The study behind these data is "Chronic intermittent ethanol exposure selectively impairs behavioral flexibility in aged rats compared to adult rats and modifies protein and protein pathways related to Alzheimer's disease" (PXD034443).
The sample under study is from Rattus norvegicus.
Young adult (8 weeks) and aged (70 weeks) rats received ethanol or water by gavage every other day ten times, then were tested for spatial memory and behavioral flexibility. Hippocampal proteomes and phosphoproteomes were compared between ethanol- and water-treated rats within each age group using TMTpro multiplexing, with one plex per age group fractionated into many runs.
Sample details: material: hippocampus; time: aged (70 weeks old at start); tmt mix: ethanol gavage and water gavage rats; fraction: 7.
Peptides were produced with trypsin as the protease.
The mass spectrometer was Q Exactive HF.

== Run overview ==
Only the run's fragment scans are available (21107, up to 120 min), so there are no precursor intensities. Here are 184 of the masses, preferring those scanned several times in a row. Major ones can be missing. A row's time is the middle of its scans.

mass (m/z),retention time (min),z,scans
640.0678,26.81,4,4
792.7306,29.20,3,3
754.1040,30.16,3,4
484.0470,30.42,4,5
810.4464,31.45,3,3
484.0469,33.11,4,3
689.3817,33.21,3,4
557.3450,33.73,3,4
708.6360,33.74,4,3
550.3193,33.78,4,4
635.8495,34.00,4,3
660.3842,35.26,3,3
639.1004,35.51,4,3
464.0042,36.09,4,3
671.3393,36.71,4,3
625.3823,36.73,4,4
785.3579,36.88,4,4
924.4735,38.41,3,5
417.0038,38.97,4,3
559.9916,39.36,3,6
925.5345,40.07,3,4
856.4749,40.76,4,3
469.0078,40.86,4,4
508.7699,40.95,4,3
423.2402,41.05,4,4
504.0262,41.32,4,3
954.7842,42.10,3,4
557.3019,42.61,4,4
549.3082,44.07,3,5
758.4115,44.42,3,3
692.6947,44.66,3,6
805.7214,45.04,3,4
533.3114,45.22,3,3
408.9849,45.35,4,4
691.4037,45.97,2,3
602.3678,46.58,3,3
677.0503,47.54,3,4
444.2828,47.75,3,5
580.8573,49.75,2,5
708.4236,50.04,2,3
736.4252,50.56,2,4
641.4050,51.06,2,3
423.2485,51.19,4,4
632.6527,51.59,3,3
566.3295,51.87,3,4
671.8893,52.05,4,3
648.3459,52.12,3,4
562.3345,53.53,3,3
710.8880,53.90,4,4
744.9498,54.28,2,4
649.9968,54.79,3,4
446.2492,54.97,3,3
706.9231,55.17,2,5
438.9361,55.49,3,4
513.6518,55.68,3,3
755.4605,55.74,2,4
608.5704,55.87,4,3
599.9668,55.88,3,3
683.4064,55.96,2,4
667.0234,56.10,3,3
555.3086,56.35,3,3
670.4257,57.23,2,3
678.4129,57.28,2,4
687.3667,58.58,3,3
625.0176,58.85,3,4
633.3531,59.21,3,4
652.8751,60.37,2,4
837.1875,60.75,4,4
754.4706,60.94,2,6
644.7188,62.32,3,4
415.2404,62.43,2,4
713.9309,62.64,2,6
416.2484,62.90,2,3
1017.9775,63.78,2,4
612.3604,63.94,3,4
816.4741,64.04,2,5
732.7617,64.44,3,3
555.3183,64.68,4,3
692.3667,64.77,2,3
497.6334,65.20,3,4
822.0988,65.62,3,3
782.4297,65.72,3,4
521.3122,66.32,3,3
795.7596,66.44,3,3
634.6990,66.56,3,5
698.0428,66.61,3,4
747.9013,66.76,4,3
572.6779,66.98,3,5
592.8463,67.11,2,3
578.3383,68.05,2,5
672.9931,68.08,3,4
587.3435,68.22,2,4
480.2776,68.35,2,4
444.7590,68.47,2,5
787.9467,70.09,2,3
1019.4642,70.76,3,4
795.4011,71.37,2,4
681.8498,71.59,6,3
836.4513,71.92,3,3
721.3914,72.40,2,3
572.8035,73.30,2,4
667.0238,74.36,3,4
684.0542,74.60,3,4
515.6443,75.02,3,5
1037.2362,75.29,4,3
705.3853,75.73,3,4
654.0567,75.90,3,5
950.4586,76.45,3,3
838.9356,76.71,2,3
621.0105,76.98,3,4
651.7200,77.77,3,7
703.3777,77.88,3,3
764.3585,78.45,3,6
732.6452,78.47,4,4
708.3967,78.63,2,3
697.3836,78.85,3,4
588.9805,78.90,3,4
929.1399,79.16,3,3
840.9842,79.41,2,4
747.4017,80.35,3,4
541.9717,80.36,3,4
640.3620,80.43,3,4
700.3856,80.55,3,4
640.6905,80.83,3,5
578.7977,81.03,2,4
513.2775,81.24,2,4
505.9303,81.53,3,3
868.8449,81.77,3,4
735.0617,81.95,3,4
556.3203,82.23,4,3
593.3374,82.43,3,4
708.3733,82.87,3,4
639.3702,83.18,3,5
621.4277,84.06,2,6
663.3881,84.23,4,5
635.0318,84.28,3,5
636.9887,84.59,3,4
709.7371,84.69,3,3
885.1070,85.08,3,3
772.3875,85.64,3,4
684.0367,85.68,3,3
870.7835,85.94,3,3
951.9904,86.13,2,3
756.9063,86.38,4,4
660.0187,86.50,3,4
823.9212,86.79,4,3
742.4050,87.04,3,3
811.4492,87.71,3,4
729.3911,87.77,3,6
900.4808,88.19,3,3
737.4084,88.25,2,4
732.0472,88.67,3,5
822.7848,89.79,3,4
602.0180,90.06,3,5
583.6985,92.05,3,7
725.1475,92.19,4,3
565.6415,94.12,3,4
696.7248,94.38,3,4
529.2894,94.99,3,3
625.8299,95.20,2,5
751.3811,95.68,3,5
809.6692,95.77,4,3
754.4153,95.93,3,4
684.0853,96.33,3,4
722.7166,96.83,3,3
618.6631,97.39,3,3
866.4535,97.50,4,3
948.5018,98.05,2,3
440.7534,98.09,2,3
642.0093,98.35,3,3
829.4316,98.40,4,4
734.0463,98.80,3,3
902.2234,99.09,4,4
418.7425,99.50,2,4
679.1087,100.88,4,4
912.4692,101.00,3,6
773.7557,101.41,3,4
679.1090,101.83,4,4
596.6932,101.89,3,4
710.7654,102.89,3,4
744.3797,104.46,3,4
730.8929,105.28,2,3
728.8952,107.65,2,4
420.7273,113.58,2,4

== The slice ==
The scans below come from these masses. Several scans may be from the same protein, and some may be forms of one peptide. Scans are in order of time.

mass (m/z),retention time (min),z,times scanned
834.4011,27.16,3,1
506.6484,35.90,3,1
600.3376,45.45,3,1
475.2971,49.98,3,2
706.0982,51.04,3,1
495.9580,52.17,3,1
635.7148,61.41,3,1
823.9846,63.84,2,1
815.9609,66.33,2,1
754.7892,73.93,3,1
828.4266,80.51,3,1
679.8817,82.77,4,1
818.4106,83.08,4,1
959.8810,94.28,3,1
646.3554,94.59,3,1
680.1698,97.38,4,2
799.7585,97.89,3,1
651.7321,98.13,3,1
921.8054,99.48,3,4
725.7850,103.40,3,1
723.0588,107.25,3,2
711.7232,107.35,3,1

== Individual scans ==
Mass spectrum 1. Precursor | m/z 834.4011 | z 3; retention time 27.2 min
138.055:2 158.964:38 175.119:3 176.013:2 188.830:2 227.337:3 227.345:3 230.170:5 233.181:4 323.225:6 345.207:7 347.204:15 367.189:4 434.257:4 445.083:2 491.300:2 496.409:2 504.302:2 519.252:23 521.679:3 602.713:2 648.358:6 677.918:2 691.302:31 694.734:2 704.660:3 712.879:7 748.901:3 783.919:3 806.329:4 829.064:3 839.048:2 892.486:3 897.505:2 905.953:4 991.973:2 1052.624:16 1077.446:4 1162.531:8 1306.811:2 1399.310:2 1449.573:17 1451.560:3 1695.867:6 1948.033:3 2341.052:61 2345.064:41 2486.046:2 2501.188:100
Fragment assignments:
ion	m/z
y1	175.119
y3	347.204
b1	434.257
y5	519.252
b7++	648.358
y7	691.302
b8++	712.879
b10++	783.919
y8	806.329
b12++	905.953
b14++	991.973
b4	1052.624
y11	1077.446
y15	1449.573
b11	1695.867
parent	2501.188
Leading candidate: [TMTpro]-EK[TMTpro]ADGGEEAAEDGDGDATR 99%
Source protein: H/ACA ribonucleoprotein complex subunit DKC1 (Dkc1, P40615)

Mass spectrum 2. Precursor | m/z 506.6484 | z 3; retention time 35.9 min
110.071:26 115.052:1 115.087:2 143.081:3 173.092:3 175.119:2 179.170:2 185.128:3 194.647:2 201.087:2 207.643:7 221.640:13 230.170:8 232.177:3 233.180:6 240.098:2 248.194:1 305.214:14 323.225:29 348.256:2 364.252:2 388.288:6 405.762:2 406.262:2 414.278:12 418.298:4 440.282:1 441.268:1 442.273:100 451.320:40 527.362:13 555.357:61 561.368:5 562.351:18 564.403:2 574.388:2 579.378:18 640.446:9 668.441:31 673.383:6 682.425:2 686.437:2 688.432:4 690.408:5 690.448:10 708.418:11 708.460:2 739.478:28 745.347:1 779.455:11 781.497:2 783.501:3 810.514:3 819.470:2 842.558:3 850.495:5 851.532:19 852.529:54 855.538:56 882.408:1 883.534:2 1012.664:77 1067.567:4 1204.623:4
Fragment assignments:
ion	m/z
H immonium	110.071
int AA-CO	115.087
int AA	143.081
int AE-CO	173.092
int LA	185.128
int AE	201.087
b1++	221.640
whole tag	305.214
b5++	405.762
b5++ M+1	406.262
a1	414.278
b1	442.273
y1	451.320
a2	527.362
b2	555.357
y2-H2O	561.368
y2-NH3	562.351
y2	579.378
a3	640.446
b3	668.441
y3-H2O	690.408
y3	708.418
b4	739.478
y4	779.455
b5	810.514
y5	850.495
Leading candidate: [TMTpro]-HILAAEQK[TMTpro] 99%
Source protein: Exocyst complex component 5 (Exoc5, P97878)

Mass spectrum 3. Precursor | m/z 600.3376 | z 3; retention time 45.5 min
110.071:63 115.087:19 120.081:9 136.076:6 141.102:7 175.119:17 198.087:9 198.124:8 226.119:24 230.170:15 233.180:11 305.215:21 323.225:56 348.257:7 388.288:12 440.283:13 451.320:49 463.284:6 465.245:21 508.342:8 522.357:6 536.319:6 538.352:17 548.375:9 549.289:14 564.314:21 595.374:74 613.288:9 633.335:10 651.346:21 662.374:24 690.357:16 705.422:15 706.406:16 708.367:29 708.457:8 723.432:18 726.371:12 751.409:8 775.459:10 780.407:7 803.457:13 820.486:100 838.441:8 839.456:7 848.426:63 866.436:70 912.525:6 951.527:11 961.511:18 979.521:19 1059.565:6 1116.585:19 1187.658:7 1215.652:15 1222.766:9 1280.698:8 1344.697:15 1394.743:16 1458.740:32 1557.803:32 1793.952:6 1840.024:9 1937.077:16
Fragment assignments:
ion	m/z
int PQ-CO	198.124
int PQ	226.119
whole tag	305.215
y1	451.320
b1	465.245
a2	536.319
y2	538.352
b2	564.314
y3	595.374
b3-H2O	633.335
b3	651.346
b4-H2O	690.357
y4-H2O	705.422
y4-NH3	706.406
b4	708.367
y4	723.432
y5-NH3	803.457
y5	820.486
a6	838.441
b6-H2O	848.426
b6	866.436
a7	951.527
b7-H2O	961.511
b7	979.521
Leading candidate: [TMTpro]-C[Carbamidomethyl]VSGASLPQGSK[TMTpro] 99%
Source protein: non-specific serine/threonine protein kinase (Mark4, A0A0G2JTD8)

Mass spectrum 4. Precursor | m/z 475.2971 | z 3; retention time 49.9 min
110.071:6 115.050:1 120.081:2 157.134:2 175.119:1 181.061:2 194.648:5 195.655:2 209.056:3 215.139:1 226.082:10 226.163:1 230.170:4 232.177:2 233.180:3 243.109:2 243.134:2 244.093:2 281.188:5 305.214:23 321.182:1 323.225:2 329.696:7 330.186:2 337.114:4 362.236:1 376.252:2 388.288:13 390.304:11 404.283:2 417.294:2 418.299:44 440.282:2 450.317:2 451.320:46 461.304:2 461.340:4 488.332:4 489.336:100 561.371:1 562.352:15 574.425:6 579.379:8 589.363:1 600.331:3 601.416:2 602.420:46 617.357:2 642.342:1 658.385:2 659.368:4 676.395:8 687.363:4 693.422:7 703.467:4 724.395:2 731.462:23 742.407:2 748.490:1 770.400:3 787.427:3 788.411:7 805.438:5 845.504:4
Fragment assignments:
ion	m/z
int LE-CO	215.139
int EN-H2O	226.082
y1++	226.163
int NQ	243.109
int LE	243.134
int EN	244.093
whole tag	305.214
a1	390.304
b1	418.299
y1	451.320
a2	461.340
b2	489.336
y2-H2O	561.371
y2-NH3	562.352
a3	574.425
y2	579.379
b3	602.420
y3-NH3	676.395
y3	693.422
a4	703.467
b4	731.462
y4-NH3	805.438
b5	845.504
Leading candidate: [TMTpro]-IALENQK[TMTpro] 99%
Source protein: Syntaxin-4 (Stx4, Q08850)

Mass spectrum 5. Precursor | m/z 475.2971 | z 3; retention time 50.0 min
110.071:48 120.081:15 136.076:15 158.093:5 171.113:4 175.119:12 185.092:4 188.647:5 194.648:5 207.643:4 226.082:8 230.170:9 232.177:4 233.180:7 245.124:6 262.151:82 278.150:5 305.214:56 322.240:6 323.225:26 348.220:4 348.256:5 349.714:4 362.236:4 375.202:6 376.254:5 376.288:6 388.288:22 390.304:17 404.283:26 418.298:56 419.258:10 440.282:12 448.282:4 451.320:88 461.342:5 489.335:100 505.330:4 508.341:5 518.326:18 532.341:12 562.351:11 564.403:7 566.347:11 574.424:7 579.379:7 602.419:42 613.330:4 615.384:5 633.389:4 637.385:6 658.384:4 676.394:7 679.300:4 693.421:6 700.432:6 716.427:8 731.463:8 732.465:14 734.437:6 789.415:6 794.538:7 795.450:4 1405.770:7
The same precursor as scan 4 and at about the same time. The peaks in common include scan 4's b1, b2, b3, b4, y1, y2 and y3.
Fragment assignments:
ion	m/z
whole tag	305.214
a1	390.304
b1	418.298
y1	451.320
a2	461.342
b2	489.335
y2-NH3	562.351
a3	574.424
y2	579.379
b3	602.419
y3-NH3	676.394
y3	693.421
b4	731.463
Leading candidate: [TMTpro]-IALENQK[TMTpro] 99%
Source protein: Syntaxin-4 (Stx4, Q08850)

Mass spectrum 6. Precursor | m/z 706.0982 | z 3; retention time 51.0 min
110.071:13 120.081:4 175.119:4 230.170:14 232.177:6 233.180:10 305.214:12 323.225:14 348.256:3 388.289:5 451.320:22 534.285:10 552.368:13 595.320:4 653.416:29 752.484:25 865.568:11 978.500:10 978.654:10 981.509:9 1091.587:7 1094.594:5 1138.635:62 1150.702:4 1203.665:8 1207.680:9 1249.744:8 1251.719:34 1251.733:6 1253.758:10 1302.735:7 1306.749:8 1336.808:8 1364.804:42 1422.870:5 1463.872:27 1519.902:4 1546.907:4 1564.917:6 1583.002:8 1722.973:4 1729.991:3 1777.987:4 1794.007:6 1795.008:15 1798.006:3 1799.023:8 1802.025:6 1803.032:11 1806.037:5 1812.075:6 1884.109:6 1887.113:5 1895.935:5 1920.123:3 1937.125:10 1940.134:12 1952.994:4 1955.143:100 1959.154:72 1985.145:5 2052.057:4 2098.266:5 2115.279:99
Fragment assignments:
ion	m/z
whole tag	305.214
y1	451.320
b2	534.285
y2	552.368
y3	653.416
y4	752.484
y5	865.568
y6	978.654
b5	1138.635
y8	1150.702
b6	1251.719
a7	1336.808
b7	1364.804
b8	1463.872
b9-H2O	1546.907
b9	1564.917
y9	1583.002
Leading candidate: [TMTpro]-NDK[TMTpro]GDIIVTTK[TMTpro] 99%
Source protein: Exocyst complex component 2 (Exoc2, O54921)

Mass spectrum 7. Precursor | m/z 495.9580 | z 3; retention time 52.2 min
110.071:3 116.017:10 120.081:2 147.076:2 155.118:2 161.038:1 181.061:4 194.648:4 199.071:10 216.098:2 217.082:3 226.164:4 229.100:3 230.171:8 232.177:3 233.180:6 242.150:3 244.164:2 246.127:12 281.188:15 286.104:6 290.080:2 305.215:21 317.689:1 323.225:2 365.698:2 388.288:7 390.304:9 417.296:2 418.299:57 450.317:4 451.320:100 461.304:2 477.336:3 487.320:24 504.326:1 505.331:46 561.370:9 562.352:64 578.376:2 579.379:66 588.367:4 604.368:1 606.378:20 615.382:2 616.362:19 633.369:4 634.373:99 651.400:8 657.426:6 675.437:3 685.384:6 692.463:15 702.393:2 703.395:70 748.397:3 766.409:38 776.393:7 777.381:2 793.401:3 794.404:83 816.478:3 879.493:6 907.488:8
Fragment assignments:
ion	m/z
int SE-H2O	199.071
int SE	217.082
y1++	226.164
int LQ	242.150
int EC[Carbamidomethyl]	290.080
whole tag	305.215
a1	390.304
b1	418.299
y1	451.320
a2	477.336
b2-H2O	487.320
b2	505.331
y2-H2O	561.370
y2-NH3	562.352
y2	579.379
a3	606.378
b3-H2O	616.362
b3	634.373
y3-NH3	675.437
y3	692.463
a4	766.409
b4-H2O	776.393
b4	794.404
a5	879.493
b5	907.488
Leading candidate: [TMTpro]-LSEC[Carbamidomethyl]LQK[TMTpro] 99%
Source protein: Exocyst complex component 5 (Exoc5, P97878)

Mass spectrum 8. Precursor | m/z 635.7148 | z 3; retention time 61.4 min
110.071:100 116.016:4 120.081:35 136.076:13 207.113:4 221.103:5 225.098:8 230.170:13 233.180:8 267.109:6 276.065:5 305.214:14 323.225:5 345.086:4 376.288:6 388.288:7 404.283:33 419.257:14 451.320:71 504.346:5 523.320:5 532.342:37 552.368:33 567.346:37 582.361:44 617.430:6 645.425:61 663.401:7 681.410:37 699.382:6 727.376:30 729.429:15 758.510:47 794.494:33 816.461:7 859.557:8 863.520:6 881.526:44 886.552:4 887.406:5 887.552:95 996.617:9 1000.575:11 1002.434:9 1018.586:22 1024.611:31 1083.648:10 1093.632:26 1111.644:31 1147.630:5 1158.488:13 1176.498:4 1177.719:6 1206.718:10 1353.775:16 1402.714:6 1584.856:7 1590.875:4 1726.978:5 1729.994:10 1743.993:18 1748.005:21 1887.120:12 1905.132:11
Fragment assignments:
ion	m/z
H immonium	110.071
int HS	225.098
int EH	267.109
whole tag	305.214
b1	419.257
y1	451.320
a2	504.346
b2	532.342
y2	552.368
a3	617.430
b3	645.425
y3-H2O	663.401
y3	681.410
b4	758.510
y4	794.494
a5	859.557
y5-H2O	863.520
y5	881.526
b5	887.552
a6	996.617
y6-H2O	1000.575
y6	1018.586
b6	1024.611
a7	1083.648
b7-H2O	1093.632
b7	1111.644
y7	1147.630
b8-H2O	1206.718
b9	1353.775
parent	1905.132
Leading candidate: [TMTpro]-NLLLEHSLETK[TMTpro] 99%
Source protein: Vacuolar protein sorting-associated protein 37A (Vps37a, A6JPV3)

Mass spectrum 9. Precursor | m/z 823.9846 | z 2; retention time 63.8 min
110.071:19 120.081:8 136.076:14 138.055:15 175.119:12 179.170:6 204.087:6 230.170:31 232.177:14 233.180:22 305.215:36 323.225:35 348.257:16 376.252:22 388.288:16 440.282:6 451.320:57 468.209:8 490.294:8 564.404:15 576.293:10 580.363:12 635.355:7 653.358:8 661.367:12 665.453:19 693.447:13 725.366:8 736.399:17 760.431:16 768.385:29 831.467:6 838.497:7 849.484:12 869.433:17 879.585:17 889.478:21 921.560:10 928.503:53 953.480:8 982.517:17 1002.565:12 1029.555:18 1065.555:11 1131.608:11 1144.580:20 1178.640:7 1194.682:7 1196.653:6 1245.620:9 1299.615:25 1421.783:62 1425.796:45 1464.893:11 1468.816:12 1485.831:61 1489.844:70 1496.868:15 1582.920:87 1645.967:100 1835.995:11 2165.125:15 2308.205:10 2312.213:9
Fragment assignments:
ion	m/z
Y immonium	136.076
whole tag	305.215
a1	348.257
b1	376.252
y1	451.320
b2	490.294
y2	564.404
b3	653.358
y3	665.453
b4	768.385
b5	869.433
y5	879.585
b6	982.517
b7-H2O	1065.555
b8-H2O	1178.640
b8	1196.653
Leading candidate: [TMTpro]-ANYDTLTLK[TMTpro] 99%
Source protein: RCG57700, isoform CRA_a (Armh3, A6JHK3)

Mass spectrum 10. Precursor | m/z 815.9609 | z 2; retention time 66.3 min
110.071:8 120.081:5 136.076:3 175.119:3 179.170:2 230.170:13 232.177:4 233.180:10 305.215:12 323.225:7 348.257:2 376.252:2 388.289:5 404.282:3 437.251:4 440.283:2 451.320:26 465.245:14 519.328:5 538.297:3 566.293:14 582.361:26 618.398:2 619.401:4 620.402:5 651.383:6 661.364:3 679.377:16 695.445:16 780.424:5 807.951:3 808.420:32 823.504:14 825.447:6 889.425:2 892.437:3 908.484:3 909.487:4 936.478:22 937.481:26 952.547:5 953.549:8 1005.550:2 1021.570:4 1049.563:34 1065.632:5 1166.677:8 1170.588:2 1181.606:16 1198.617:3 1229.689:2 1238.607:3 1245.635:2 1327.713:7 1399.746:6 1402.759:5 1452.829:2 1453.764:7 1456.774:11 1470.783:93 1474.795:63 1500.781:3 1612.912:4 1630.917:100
Fragment assignments:
ion	m/z
whole tag	305.215
a1	437.251
y1	451.320
b1	465.245
a2	538.297
b2	566.293
y2	582.361
a3	651.383
b3-H2O	661.364
b3	679.377
y3	695.445
a4	780.424
b4	808.420
y4	823.504
a5	908.484
b5	936.478
b5 M+1	937.481
y5	952.547
a6	1021.570
b6	1049.563
y6	1065.632
y7	1166.677
parent	1630.917
Leading candidate: [TMTpro]-C[Carbamidomethyl]TLEQIMK[TMTpro] 99%
Source protein: non-specific serine/threonine protein kinase (Mark4, A0A0G2JTD8)

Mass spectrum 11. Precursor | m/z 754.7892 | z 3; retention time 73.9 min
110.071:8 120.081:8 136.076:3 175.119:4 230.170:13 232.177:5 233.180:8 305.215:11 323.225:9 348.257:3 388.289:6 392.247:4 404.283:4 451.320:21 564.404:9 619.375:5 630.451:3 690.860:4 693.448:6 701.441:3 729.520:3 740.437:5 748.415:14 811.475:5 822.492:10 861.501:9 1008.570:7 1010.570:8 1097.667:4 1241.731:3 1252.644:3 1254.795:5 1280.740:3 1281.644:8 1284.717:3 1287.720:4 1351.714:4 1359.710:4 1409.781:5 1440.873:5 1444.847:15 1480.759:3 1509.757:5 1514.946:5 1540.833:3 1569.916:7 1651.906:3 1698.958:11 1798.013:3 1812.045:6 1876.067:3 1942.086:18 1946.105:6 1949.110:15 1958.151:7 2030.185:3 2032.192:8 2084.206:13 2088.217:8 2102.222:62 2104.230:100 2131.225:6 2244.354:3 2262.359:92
Fragment assignments:
ion	m/z
F immonium	120.081
whole tag	305.215
b1	392.247
y1	451.320
y2	564.404
b3	619.375
y3	693.448
y6++	701.441
b4	748.415
y4	822.492
b5	861.501
b6	1008.570
y5	1254.795
b7	1440.873
y7	1514.946
b8	1569.916
b9	1698.958
b10	1812.045
parent	2262.359
Leading candidate: [TMTpro]-SNLELFK[TMTpro]EELK[TMTpro] 99%
Source protein: U2 snRNP-associated SURP motif-containing protein (U2surp, A0A8I5ZXP5)

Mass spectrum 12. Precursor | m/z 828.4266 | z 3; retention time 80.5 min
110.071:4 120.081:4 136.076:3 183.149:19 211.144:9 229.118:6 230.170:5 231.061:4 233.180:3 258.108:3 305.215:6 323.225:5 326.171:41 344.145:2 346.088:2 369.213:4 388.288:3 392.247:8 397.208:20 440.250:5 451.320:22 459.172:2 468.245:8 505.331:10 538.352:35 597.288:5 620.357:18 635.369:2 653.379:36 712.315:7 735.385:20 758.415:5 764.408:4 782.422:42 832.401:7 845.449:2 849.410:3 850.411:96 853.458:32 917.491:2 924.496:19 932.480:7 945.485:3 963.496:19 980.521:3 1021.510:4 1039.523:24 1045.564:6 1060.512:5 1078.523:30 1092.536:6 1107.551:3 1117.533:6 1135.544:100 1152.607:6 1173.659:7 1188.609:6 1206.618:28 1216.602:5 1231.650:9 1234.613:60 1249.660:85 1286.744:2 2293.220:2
Fragment assignments:
ion	m/z
int PL-CO	183.149
int PL	211.144
int LD	229.118
int DD	231.061
int DAA	258.108
whole tag	305.215
int PLD	326.171
int LDD	344.145
int DDD	346.088
b1	392.247
int PLDA	397.208
y1	451.320
int LDDD	459.172
int PLDAA	468.245
b2	505.331
y2	538.352
int PLDAAE	597.288
b3	620.357
y3-H2O	635.369
y3	653.379
b4	735.385
y4-H2O	764.408
y4	782.422
b5-H2O	832.401
b5	850.411
y5	853.458
y6	924.496
b6-H2O	945.485
b6	963.496
y7-H2O	1021.510
y7	1039.523
b7-H2O	1060.512
b7	1078.523
a8	1107.551
b8-H2O	1117.533
b8	1135.544
y8	1152.607
a9	1206.618
b9-H2O	1216.602
y9-H2O	1231.650
b9	1234.613
y9	1249.660
Leading candidate: [TMTpro]-SLDDDLDGVPLDAAEDSK[TMTpro] 99%
Source protein: U2 snRNP-associated SURP motif-containing protein (U2surp, A0A8I5ZXP5)

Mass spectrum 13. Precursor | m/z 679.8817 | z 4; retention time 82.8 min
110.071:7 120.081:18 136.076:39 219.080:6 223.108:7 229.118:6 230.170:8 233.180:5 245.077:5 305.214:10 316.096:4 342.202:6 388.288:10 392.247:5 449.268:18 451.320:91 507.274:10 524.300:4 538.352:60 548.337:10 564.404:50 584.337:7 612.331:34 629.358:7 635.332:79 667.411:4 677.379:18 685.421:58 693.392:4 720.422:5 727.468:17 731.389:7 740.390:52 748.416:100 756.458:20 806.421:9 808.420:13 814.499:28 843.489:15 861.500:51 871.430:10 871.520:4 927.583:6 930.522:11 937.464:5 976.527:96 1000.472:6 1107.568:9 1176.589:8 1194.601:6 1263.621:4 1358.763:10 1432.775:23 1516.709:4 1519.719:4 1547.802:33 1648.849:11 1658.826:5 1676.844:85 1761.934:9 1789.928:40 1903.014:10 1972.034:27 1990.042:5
Fragment assignments:
ion	m/z
Y immonium	136.076
int DE	245.077
whole tag	305.214
b1	392.247
b2	449.268
y1	451.320
int K[TMTpro]D	548.337
y2	564.404
a3	584.337
b3	612.331
int EK[TMTpro]D	677.379
int MEK[TMTpro]	693.392
y3	727.468
b4	740.390
int EK[TMTpro]DE	806.421
int MEK[TMTpro]D	808.420
y4	814.499
b5	871.430
y5	927.583
b6	1000.472
parent++	1358.763
b7	1432.775
b8	1547.802
a9	1648.849
b9-H2O	1658.826
b9	1676.844
a10	1761.934
b10	1789.928
b11	1903.014
b12-H2O	1972.034
b12	1990.042
Leading candidate: [TMTpro]-SGYQMEK[TMTpro]DELLSYIK[TMTpro] 99%
Source protein: CCA tRNA nucleotidyltransferase 1, mitochondrial (Trnt1, Q4VBH2)
Further peaks fit a co-eluting peptide: [TMTpro]-SDQLLDMSSAFSK[TMTpro], 3+, precursor 679.70. Ions: b2 507.274, y2 538.352, b3 635.332, y3 685.421, b4 748.416, y4 756.458, y5 843.489, b5 861.500, y6 930.522, b6 976.527, b7 1107.568, y8 1176.589, b8 1194.601

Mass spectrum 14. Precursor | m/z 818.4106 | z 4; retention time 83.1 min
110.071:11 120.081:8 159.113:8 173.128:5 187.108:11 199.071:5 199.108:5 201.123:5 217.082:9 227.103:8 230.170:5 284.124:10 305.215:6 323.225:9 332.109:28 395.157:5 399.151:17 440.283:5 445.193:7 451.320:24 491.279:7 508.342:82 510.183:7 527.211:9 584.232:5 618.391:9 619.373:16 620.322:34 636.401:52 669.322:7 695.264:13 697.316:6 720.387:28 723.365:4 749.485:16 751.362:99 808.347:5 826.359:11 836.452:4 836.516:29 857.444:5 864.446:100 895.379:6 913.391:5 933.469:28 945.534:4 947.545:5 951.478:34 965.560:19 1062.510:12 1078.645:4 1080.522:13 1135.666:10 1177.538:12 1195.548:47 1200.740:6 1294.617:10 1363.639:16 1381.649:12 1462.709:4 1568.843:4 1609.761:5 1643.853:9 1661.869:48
Fragment assignments:
ion	m/z
int VS-CO	159.113
int LS-CO	173.128
int VS	187.108
int SE-H2O	199.071
int EP-CO	199.108
int LS	201.123
int SE	217.082
int EP	227.103
int PEG	284.124
whole tag	305.215
int SED	332.109
int PEGD	399.151
int LSED	445.193
y1	451.320
b2	491.279
y2	508.342
int PEGDQ	527.211
int PEGDQG	584.232
y3-H2O	618.391
y3-NH3	619.373
b3	620.322
y3	636.401
a4	723.365
y4	749.485
b4	751.362
a5	836.452
y5	836.516
b5	864.446
b6-H2O	933.469
y6-H2O	947.545
b6	951.478
y6	965.560
b7-H2O	1062.510
y7	1078.645
b7	1080.522
y8	1135.666
b8-H2O	1177.538
b8	1195.548
b9	1294.617
b10-H2O	1363.639
b10	1381.649
b11-H2O	1462.709
b12	1609.761
y13-H2O	1643.853
y13	1661.869
Leading candidate: [TMTpro]-ADEMLSEDVSVEPEGDQGLESLQGK[TMTpro] 99%
Source protein: Serine/threonine-protein kinase WNK1 (Wnk1, Q9JIH7)

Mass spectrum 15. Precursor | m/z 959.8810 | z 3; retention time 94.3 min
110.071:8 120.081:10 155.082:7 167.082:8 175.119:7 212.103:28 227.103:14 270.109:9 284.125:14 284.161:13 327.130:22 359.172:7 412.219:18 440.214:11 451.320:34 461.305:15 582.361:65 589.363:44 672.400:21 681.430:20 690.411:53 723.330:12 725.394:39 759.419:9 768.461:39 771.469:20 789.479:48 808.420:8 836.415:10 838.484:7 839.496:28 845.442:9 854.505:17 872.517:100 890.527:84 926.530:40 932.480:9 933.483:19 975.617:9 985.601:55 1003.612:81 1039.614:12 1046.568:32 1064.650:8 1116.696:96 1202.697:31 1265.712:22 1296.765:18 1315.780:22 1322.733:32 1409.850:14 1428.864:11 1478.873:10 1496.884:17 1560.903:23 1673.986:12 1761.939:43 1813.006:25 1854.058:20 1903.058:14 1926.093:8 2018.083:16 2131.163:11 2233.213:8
Fragment assignments:
ion	m/z
int PG	155.082
int PE	227.103
int PGD	270.109
int GPE	284.125
int PGDG	327.130
int PGDGI	440.214
y1	451.320
b2	461.305
y2	582.361
b3	589.363
b4-H2O	672.400
y3	681.430
b4	690.411
y4	768.461
b5-H2O	771.469
b5	789.479
y5	839.496
b6-H2O	872.517
b6	890.527
y6	926.530
a7	975.617
b7-H2O	985.601
b7	1003.612
y7	1039.614
b8	1116.696
y9	1265.712
y10	1322.733
y15	1761.939
Leading candidate: [TMTpro]-GVQTVTLIPGDGIGPEISASVMK[TMTpro] 99%
Source protein: Isocitrate dehydrogenase [NAD] subunit alpha, mitochondrial (Idh3a, Q99NA5)

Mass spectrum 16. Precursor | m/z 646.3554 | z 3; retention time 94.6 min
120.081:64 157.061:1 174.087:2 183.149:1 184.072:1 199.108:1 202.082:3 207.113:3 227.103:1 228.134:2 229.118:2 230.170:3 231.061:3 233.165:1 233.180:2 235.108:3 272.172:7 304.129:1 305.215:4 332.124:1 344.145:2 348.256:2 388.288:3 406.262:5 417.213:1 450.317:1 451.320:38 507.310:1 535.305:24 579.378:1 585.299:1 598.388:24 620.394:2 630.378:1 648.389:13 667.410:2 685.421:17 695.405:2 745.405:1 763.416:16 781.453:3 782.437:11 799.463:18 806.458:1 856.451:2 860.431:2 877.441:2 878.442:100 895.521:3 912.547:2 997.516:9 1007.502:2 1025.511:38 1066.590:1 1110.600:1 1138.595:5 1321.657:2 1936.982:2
Fragment assignments:
ion	m/z
F immonium	120.081
int NS-CO	174.087
int NS-H2O	184.072
int NS	202.082
int SF-CO	207.113
int LN	228.134
int ID	229.118
int DD	231.061
int SF	235.108
whole tag	305.215
int IDD	344.145
b1	406.262
y1	451.320
a2	507.310
b2	535.305
y2	598.388
a3	620.394
b3-H2O	630.378
b3	648.389
y3-H2O	667.410
y3	685.421
b4-H2O	745.405
b4	763.416
y4-H2O	781.453
y4-NH3	782.437
y4	799.463
b5-H2O	860.431
b5	878.442
y5-NH3	895.521
y5	912.547
a6	997.516
b6-H2O	1007.502
b6	1025.511
a7	1110.600
b7	1138.595
b9-H2O	1321.657
Leading candidate: [TMTpro]-TEIDDFLNSFK[TMTpro] 99%
Source protein: Vacuolar protein sorting-associated protein 37A (Vps37a, A6JPV3)

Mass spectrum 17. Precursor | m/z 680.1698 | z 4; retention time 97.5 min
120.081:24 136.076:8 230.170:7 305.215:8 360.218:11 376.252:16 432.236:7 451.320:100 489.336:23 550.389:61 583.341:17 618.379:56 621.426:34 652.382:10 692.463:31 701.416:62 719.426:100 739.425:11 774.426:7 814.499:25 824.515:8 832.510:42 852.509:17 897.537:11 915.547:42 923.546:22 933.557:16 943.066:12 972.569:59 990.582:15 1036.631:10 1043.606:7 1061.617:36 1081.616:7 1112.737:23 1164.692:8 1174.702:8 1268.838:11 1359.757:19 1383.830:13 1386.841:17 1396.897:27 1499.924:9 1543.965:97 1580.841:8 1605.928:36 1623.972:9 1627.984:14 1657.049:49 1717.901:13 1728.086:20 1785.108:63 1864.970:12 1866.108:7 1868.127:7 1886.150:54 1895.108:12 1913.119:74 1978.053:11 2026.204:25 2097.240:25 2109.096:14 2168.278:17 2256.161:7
Fragment assignments:
ion	m/z
F immonium	120.081
whole tag	305.215
b1	376.252
int FQR	432.236
y1	451.320
b2	489.336
y2	550.389
b3	618.379
y3	621.426
y4	692.463
b4-H2O	701.416
b4	719.426
b5-H2O	814.499
b5	832.510
b6-H2O	915.547
b6	933.557
b7-H2O	972.569
b7	990.582
b8-H2O	1043.606
b8	1061.617
y8	1112.737
b9	1174.702
y9	1268.838
y10	1396.897
y11	1543.965
b12	1605.928
y12	1657.049
y13	1728.086
y14	1785.108
y15	1886.150
b15-H2O	1895.108
b15	1913.119
b16	2026.204
b17	2097.240
b18	2168.278
Leading candidate: [TMTpro]-ALETLTGALFQRPPLIAAVK[TMTpro] 99%
Source protein: H/ACA ribonucleoprotein complex subunit DKC1 (Dkc1, P40615)

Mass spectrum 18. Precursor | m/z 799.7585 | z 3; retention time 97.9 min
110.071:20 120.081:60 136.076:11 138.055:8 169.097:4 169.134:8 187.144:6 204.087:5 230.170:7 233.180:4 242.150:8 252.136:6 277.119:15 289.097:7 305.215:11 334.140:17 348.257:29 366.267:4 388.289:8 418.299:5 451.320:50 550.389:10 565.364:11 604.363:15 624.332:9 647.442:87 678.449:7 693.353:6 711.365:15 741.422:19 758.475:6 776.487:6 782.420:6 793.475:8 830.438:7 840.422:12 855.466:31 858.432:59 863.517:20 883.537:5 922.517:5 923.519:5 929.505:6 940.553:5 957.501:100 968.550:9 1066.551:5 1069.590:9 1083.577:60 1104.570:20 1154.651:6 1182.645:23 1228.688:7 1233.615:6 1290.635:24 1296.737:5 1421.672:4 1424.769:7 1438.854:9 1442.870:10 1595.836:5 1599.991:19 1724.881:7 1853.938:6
Fragment assignments:
ion	m/z
F immonium	120.081
int FE	277.119
whole tag	305.215
int FEG	334.140
y1	451.320
y2	550.389
b3	624.332
y3	647.442
b4-H2O	693.353
b4	711.365
y4-H2O	758.475
y4	776.487
a5	830.438
b5-H2O	840.422
b5	858.432
y5	863.517
a6	929.505
b6	957.501
b7	1104.570
b8	1233.615
b9	1290.635
b10	1421.672
Leading candidate: [TMTpro]-FGDSFVFEGMLSEPVK[TMTpro] 99%
Source protein: Formylglycine-generating enzyme (Sumf1, A6IBK9)

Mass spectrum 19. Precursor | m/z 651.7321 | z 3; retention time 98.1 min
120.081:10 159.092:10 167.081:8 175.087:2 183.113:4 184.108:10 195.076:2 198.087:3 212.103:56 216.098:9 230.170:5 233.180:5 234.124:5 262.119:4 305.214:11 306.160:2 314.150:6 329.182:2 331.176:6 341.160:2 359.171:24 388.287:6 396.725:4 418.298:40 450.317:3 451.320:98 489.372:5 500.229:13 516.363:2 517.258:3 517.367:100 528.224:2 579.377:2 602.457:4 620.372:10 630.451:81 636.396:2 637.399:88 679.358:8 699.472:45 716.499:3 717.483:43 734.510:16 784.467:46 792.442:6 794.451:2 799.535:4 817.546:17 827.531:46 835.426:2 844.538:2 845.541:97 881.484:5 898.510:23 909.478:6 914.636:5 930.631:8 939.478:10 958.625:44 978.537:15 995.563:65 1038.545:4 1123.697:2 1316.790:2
Fragment assignments:
ion	m/z
F immonium	120.081
W immonium	159.092
int PN-CO	184.108
int SQ-H2O	198.087
int PN	212.103
int SQ	216.098
int NF-CO	234.124
int NF	262.119
whole tag	305.214
int LSQ	329.182
int PNF	359.171
b1	418.298
y1	451.320
a2	489.372
b2	517.367
a3	602.457
y2-NH3	620.372
b3	630.451
y2	637.399
b4-H2O	699.472
b4	717.483
y3	784.467
a5	817.546
b5-H2O	827.531
b5	845.541
y4-NH3	881.484
y4	898.510
a6	930.631
b6	958.625
y5-NH3	978.537
y5	995.563
b9	1316.790
Leading candidate: [TMTpro]-LVLSQLPNFWK[TMTpro] 99%
Source protein: Exocyst complex component 2 (Exoc2, O54921)

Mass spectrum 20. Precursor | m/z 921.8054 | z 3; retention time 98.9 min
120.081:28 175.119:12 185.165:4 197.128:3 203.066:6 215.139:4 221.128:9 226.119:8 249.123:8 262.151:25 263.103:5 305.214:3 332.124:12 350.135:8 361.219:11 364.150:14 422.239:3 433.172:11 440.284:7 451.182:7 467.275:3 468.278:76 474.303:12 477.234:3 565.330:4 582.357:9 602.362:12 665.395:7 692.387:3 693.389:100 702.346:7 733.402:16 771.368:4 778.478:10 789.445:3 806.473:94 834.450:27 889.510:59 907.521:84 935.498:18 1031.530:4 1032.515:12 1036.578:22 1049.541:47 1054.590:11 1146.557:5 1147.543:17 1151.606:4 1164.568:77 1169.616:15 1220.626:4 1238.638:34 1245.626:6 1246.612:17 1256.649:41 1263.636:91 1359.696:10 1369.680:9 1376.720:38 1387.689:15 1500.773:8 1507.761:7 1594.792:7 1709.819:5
Fragment assignments: none made
Leading candidate: not identified

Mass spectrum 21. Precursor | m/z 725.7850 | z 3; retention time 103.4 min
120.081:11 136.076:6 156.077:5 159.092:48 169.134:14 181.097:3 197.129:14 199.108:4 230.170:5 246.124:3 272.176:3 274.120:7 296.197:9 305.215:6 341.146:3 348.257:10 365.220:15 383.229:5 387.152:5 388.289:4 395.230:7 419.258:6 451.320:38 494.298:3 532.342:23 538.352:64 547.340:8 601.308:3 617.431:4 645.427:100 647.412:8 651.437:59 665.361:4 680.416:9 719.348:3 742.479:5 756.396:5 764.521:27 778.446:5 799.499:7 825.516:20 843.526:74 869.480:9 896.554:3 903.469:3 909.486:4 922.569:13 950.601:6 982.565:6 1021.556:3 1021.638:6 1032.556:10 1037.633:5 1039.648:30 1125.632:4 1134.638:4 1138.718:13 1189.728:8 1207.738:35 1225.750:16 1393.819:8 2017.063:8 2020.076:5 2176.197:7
Fragment assignments:
ion	m/z
W immonium	159.092
int PV-CO	169.134
int PT-H2O	181.097
int PV	197.129
int PT	199.108
int SW-CO	246.124
int SW	274.120
int PVV	296.197
whole tag	305.215
int PVVS	383.229
int PTPV	395.230
b1	419.258
y1	451.320
int PTPVV	494.298
b2	532.342
y2	538.352
a3	617.431
b3	645.427
y3	651.437
b4	742.479
y4	764.521
b5-H2O	825.516
b5	843.526
b6-H2O	922.569
y5	950.601
b7-H2O	1021.638
y6	1037.633
b7	1039.648
b8	1138.718
b9-H2O	1207.738
b9	1225.750
b10-H2O	1393.819
Leading candidate: [TMTpro]-NLLPTPVVSWLISK[TMTpro] 99%
Source protein: Flavin-containing monooxygenase 1 (Fmo1, P36365)

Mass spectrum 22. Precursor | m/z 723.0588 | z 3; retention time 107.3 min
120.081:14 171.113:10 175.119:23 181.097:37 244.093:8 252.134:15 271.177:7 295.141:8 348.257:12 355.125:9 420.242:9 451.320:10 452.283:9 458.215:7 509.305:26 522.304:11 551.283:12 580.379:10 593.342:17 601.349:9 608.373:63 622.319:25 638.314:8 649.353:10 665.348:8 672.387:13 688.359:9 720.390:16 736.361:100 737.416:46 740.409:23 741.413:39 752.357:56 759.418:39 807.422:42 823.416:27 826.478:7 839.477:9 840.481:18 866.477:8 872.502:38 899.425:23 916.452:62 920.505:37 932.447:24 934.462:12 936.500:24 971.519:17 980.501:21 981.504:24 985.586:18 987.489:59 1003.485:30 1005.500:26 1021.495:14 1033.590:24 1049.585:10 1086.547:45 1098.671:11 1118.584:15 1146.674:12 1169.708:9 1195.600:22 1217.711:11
Fragment assignments:
ion	m/z
y1	175.119
y2-NH3	271.177
b1	420.242
b2	551.283
y5-CH4SO	601.349
b3	622.319
y5	665.348
y6-CH4SO	672.387
b4	736.361
y7-CH4SO	759.418
y7	823.416
y8-CH4SO	872.502
b6-H2O	916.452
b6	934.462
y8	936.500
y9-CH4SO	985.586
b7-H2O	987.489
b7	1005.500
y9	1049.585
y10-CH4SO	1098.671
b8	1118.584
y11-CH4SO	1169.708
Leading candidate: [TMTpro]-DMANPTALLLSAVMM[Oxidation]LR 35% or [TMTpro]-DM[Oxidation]ANPTALLLSAVMMLR 35% or [TMTpro]-DMANPTALLLSAVM[Oxidation]MLR 25%
The site of the modification is ambiguous.
Source protein: Isocitrate dehydrogenase [NAD] subunit alpha, mitochondrial (Idh3a, Q99NA5)
Further peaks fit a co-eluting peptide: [TMTpro]-FGVEQDVDMVFASFIR, 3+, precursor 722.04. Ions: b2 509.305, y4 522.304, y5 593.342, b3 608.373, b4 737.416, y6 740.409, y7 839.477, b6 980.501

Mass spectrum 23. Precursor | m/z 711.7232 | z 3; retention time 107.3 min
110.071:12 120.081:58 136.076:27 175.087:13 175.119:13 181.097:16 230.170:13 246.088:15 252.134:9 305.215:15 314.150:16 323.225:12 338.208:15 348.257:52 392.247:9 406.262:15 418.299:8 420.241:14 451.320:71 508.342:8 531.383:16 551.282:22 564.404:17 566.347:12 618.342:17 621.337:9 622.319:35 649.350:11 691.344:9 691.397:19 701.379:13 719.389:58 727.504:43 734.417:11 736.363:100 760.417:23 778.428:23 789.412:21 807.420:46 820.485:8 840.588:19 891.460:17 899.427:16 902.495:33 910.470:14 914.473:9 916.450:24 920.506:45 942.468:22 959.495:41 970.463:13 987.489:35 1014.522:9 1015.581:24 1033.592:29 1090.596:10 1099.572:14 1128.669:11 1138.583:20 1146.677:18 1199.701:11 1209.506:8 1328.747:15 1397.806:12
Fragment assignments:
ion	m/z
y1	175.119
int PT[Dehydrated]A	252.134
whole tag	305.215
a1	392.247
b1	420.241
b2	551.282
b3	622.319
y5	649.350
b4	736.363
y7-H2O	789.412
y7	807.420
b6-NH3	899.427
y8-H2O	902.495
b6	916.450
y8	920.506
a7	959.495
b7-NH3	970.463
b7	987.489
y9-H2O	1015.581
y9	1033.592
y10-H2O	1128.669
y10	1146.677
y11-H2O	1199.701
y13	1397.806
Leading candidate: [TMTpro]-DMANPT[Dehydrated]ALLLSAVMMLR 85%
Source protein: Isocitrate dehydrogenase [NAD] subunit alpha, mitochondrial (Idh3a, Q99NA5)

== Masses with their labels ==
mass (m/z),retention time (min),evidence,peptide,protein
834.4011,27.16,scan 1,[TMTpro]-EK[TMTpro]ADGGEEAAEDGDGDATR,Dkc1
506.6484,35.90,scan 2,[TMTpro]-HILAAEQK[TMTpro],Exoc5
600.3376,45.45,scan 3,[TMTpro]-C[Carbamidomethyl]VSGASLPQGSK[TMTpro],Mark4
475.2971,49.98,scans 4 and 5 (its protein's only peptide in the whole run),[TMTpro]-IALENQK[TMTpro],Stx4 (rests on one peptide)
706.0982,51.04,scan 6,[TMTpro]-NDK[TMTpro]GDIIVTTK[TMTpro],Exoc2
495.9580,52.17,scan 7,[TMTpro]-LSEC[Carbamidomethyl]LQK[TMTpro],Exoc5
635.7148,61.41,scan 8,[TMTpro]-NLLLEHSLETK[TMTpro],Vps37a
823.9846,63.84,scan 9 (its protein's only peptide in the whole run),[TMTpro]-ANYDTLTLK[TMTpro],Armh3 (rests on one peptide)
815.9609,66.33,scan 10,[TMTpro]-C[Carbamidomethyl]TLEQIMK[TMTpro],Mark4
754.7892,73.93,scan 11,[TMTpro]-SNLELFK[TMTpro]EELK[TMTpro],U2surp
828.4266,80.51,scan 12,[TMTpro]-SLDDDLDGVPLDAAEDSK[TMTpro],U2surp
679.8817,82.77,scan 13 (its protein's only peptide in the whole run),[TMTpro]-SGYQMEK[TMTpro]DELLSYIK[TMTpro],Trnt1 (rests on one peptide)
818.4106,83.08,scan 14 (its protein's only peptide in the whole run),[TMTpro]-ADEMLSEDVSVEPEGDQGLESLQGK[TMTpro],Wnk1 (rests on one peptide)
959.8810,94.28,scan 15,[TMTpro]-GVQTVTLIPGDGIGPEISASVMK[TMTpro],Idh3a
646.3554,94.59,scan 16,[TMTpro]-TEIDDFLNSFK[TMTpro],Vps37a
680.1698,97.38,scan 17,[TMTpro]-ALETLTGALFQRPPLIAAVK[TMTpro],Dkc1
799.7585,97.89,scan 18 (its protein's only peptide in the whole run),[TMTpro]-FGDSFVFEGMLSEPVK[TMTpro],Sumf1 (rests on one peptide)
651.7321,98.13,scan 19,[TMTpro]-LVLSQLPNFWK[TMTpro],Exoc2
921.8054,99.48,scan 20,unknown,-
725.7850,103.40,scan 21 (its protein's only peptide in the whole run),[TMTpro]-NLLPTPVVSWLISK[TMTpro],Fmo1 (rests on one peptide)
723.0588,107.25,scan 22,[TMTpro]-DMANPTALLLSAVMM[Oxidation]LR (site uncertain),Idh3a
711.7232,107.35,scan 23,[TMTpro]-DMANPT[Dehydrated]ALLLSAVMMLR,Idh3a

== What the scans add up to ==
- Scans 1 and 17: 2 peptides of H/ACA ribonucleoprotein complex subunit DKC1 (Dkc1, P40615). These scans cover residues 173-192 and 476-494 of its 509 residues.
- Scans 2 and 7: 2 peptides of Exocyst complex component 5 (Exoc5, P97878). These scans cover residues 514-520 and 549-556 of its 708 residues.
- Scans 3 and 10: 2 peptides of non-specific serine/threonine protein kinase (Mark4, A0A0G2JTD8). These scans cover residues 299-306 and 640-651 of its 692 residues.
- Scans 6 and 19: 2 peptides of Exocyst complex component 2 (Exoc2, O54921). These scans cover residues 69-79 and 458-468 of its 924 residues.
- Scans 8 and 16: 2 peptides of Vacuolar protein sorting-associated protein 37A (Vps37a, A6JPV3). These scans cover residues 284-294 and 358-368 of its 398 residues.
- Scans 11 and 12: 2 peptides of U2 snRNP-associated SURP motif-containing protein (U2surp, A0A8I5ZXP5). These scans cover residues 202-212 and 731-748 of its 1029 residues.
- Scans 15, 22 and 23: 2 peptides of Isocitrate dehydrogenase [NAD] subunit alpha, mitochondrial (Idh3a, Q99NA5). These scans cover residues 30-52 and 300-316 of its 366 residues.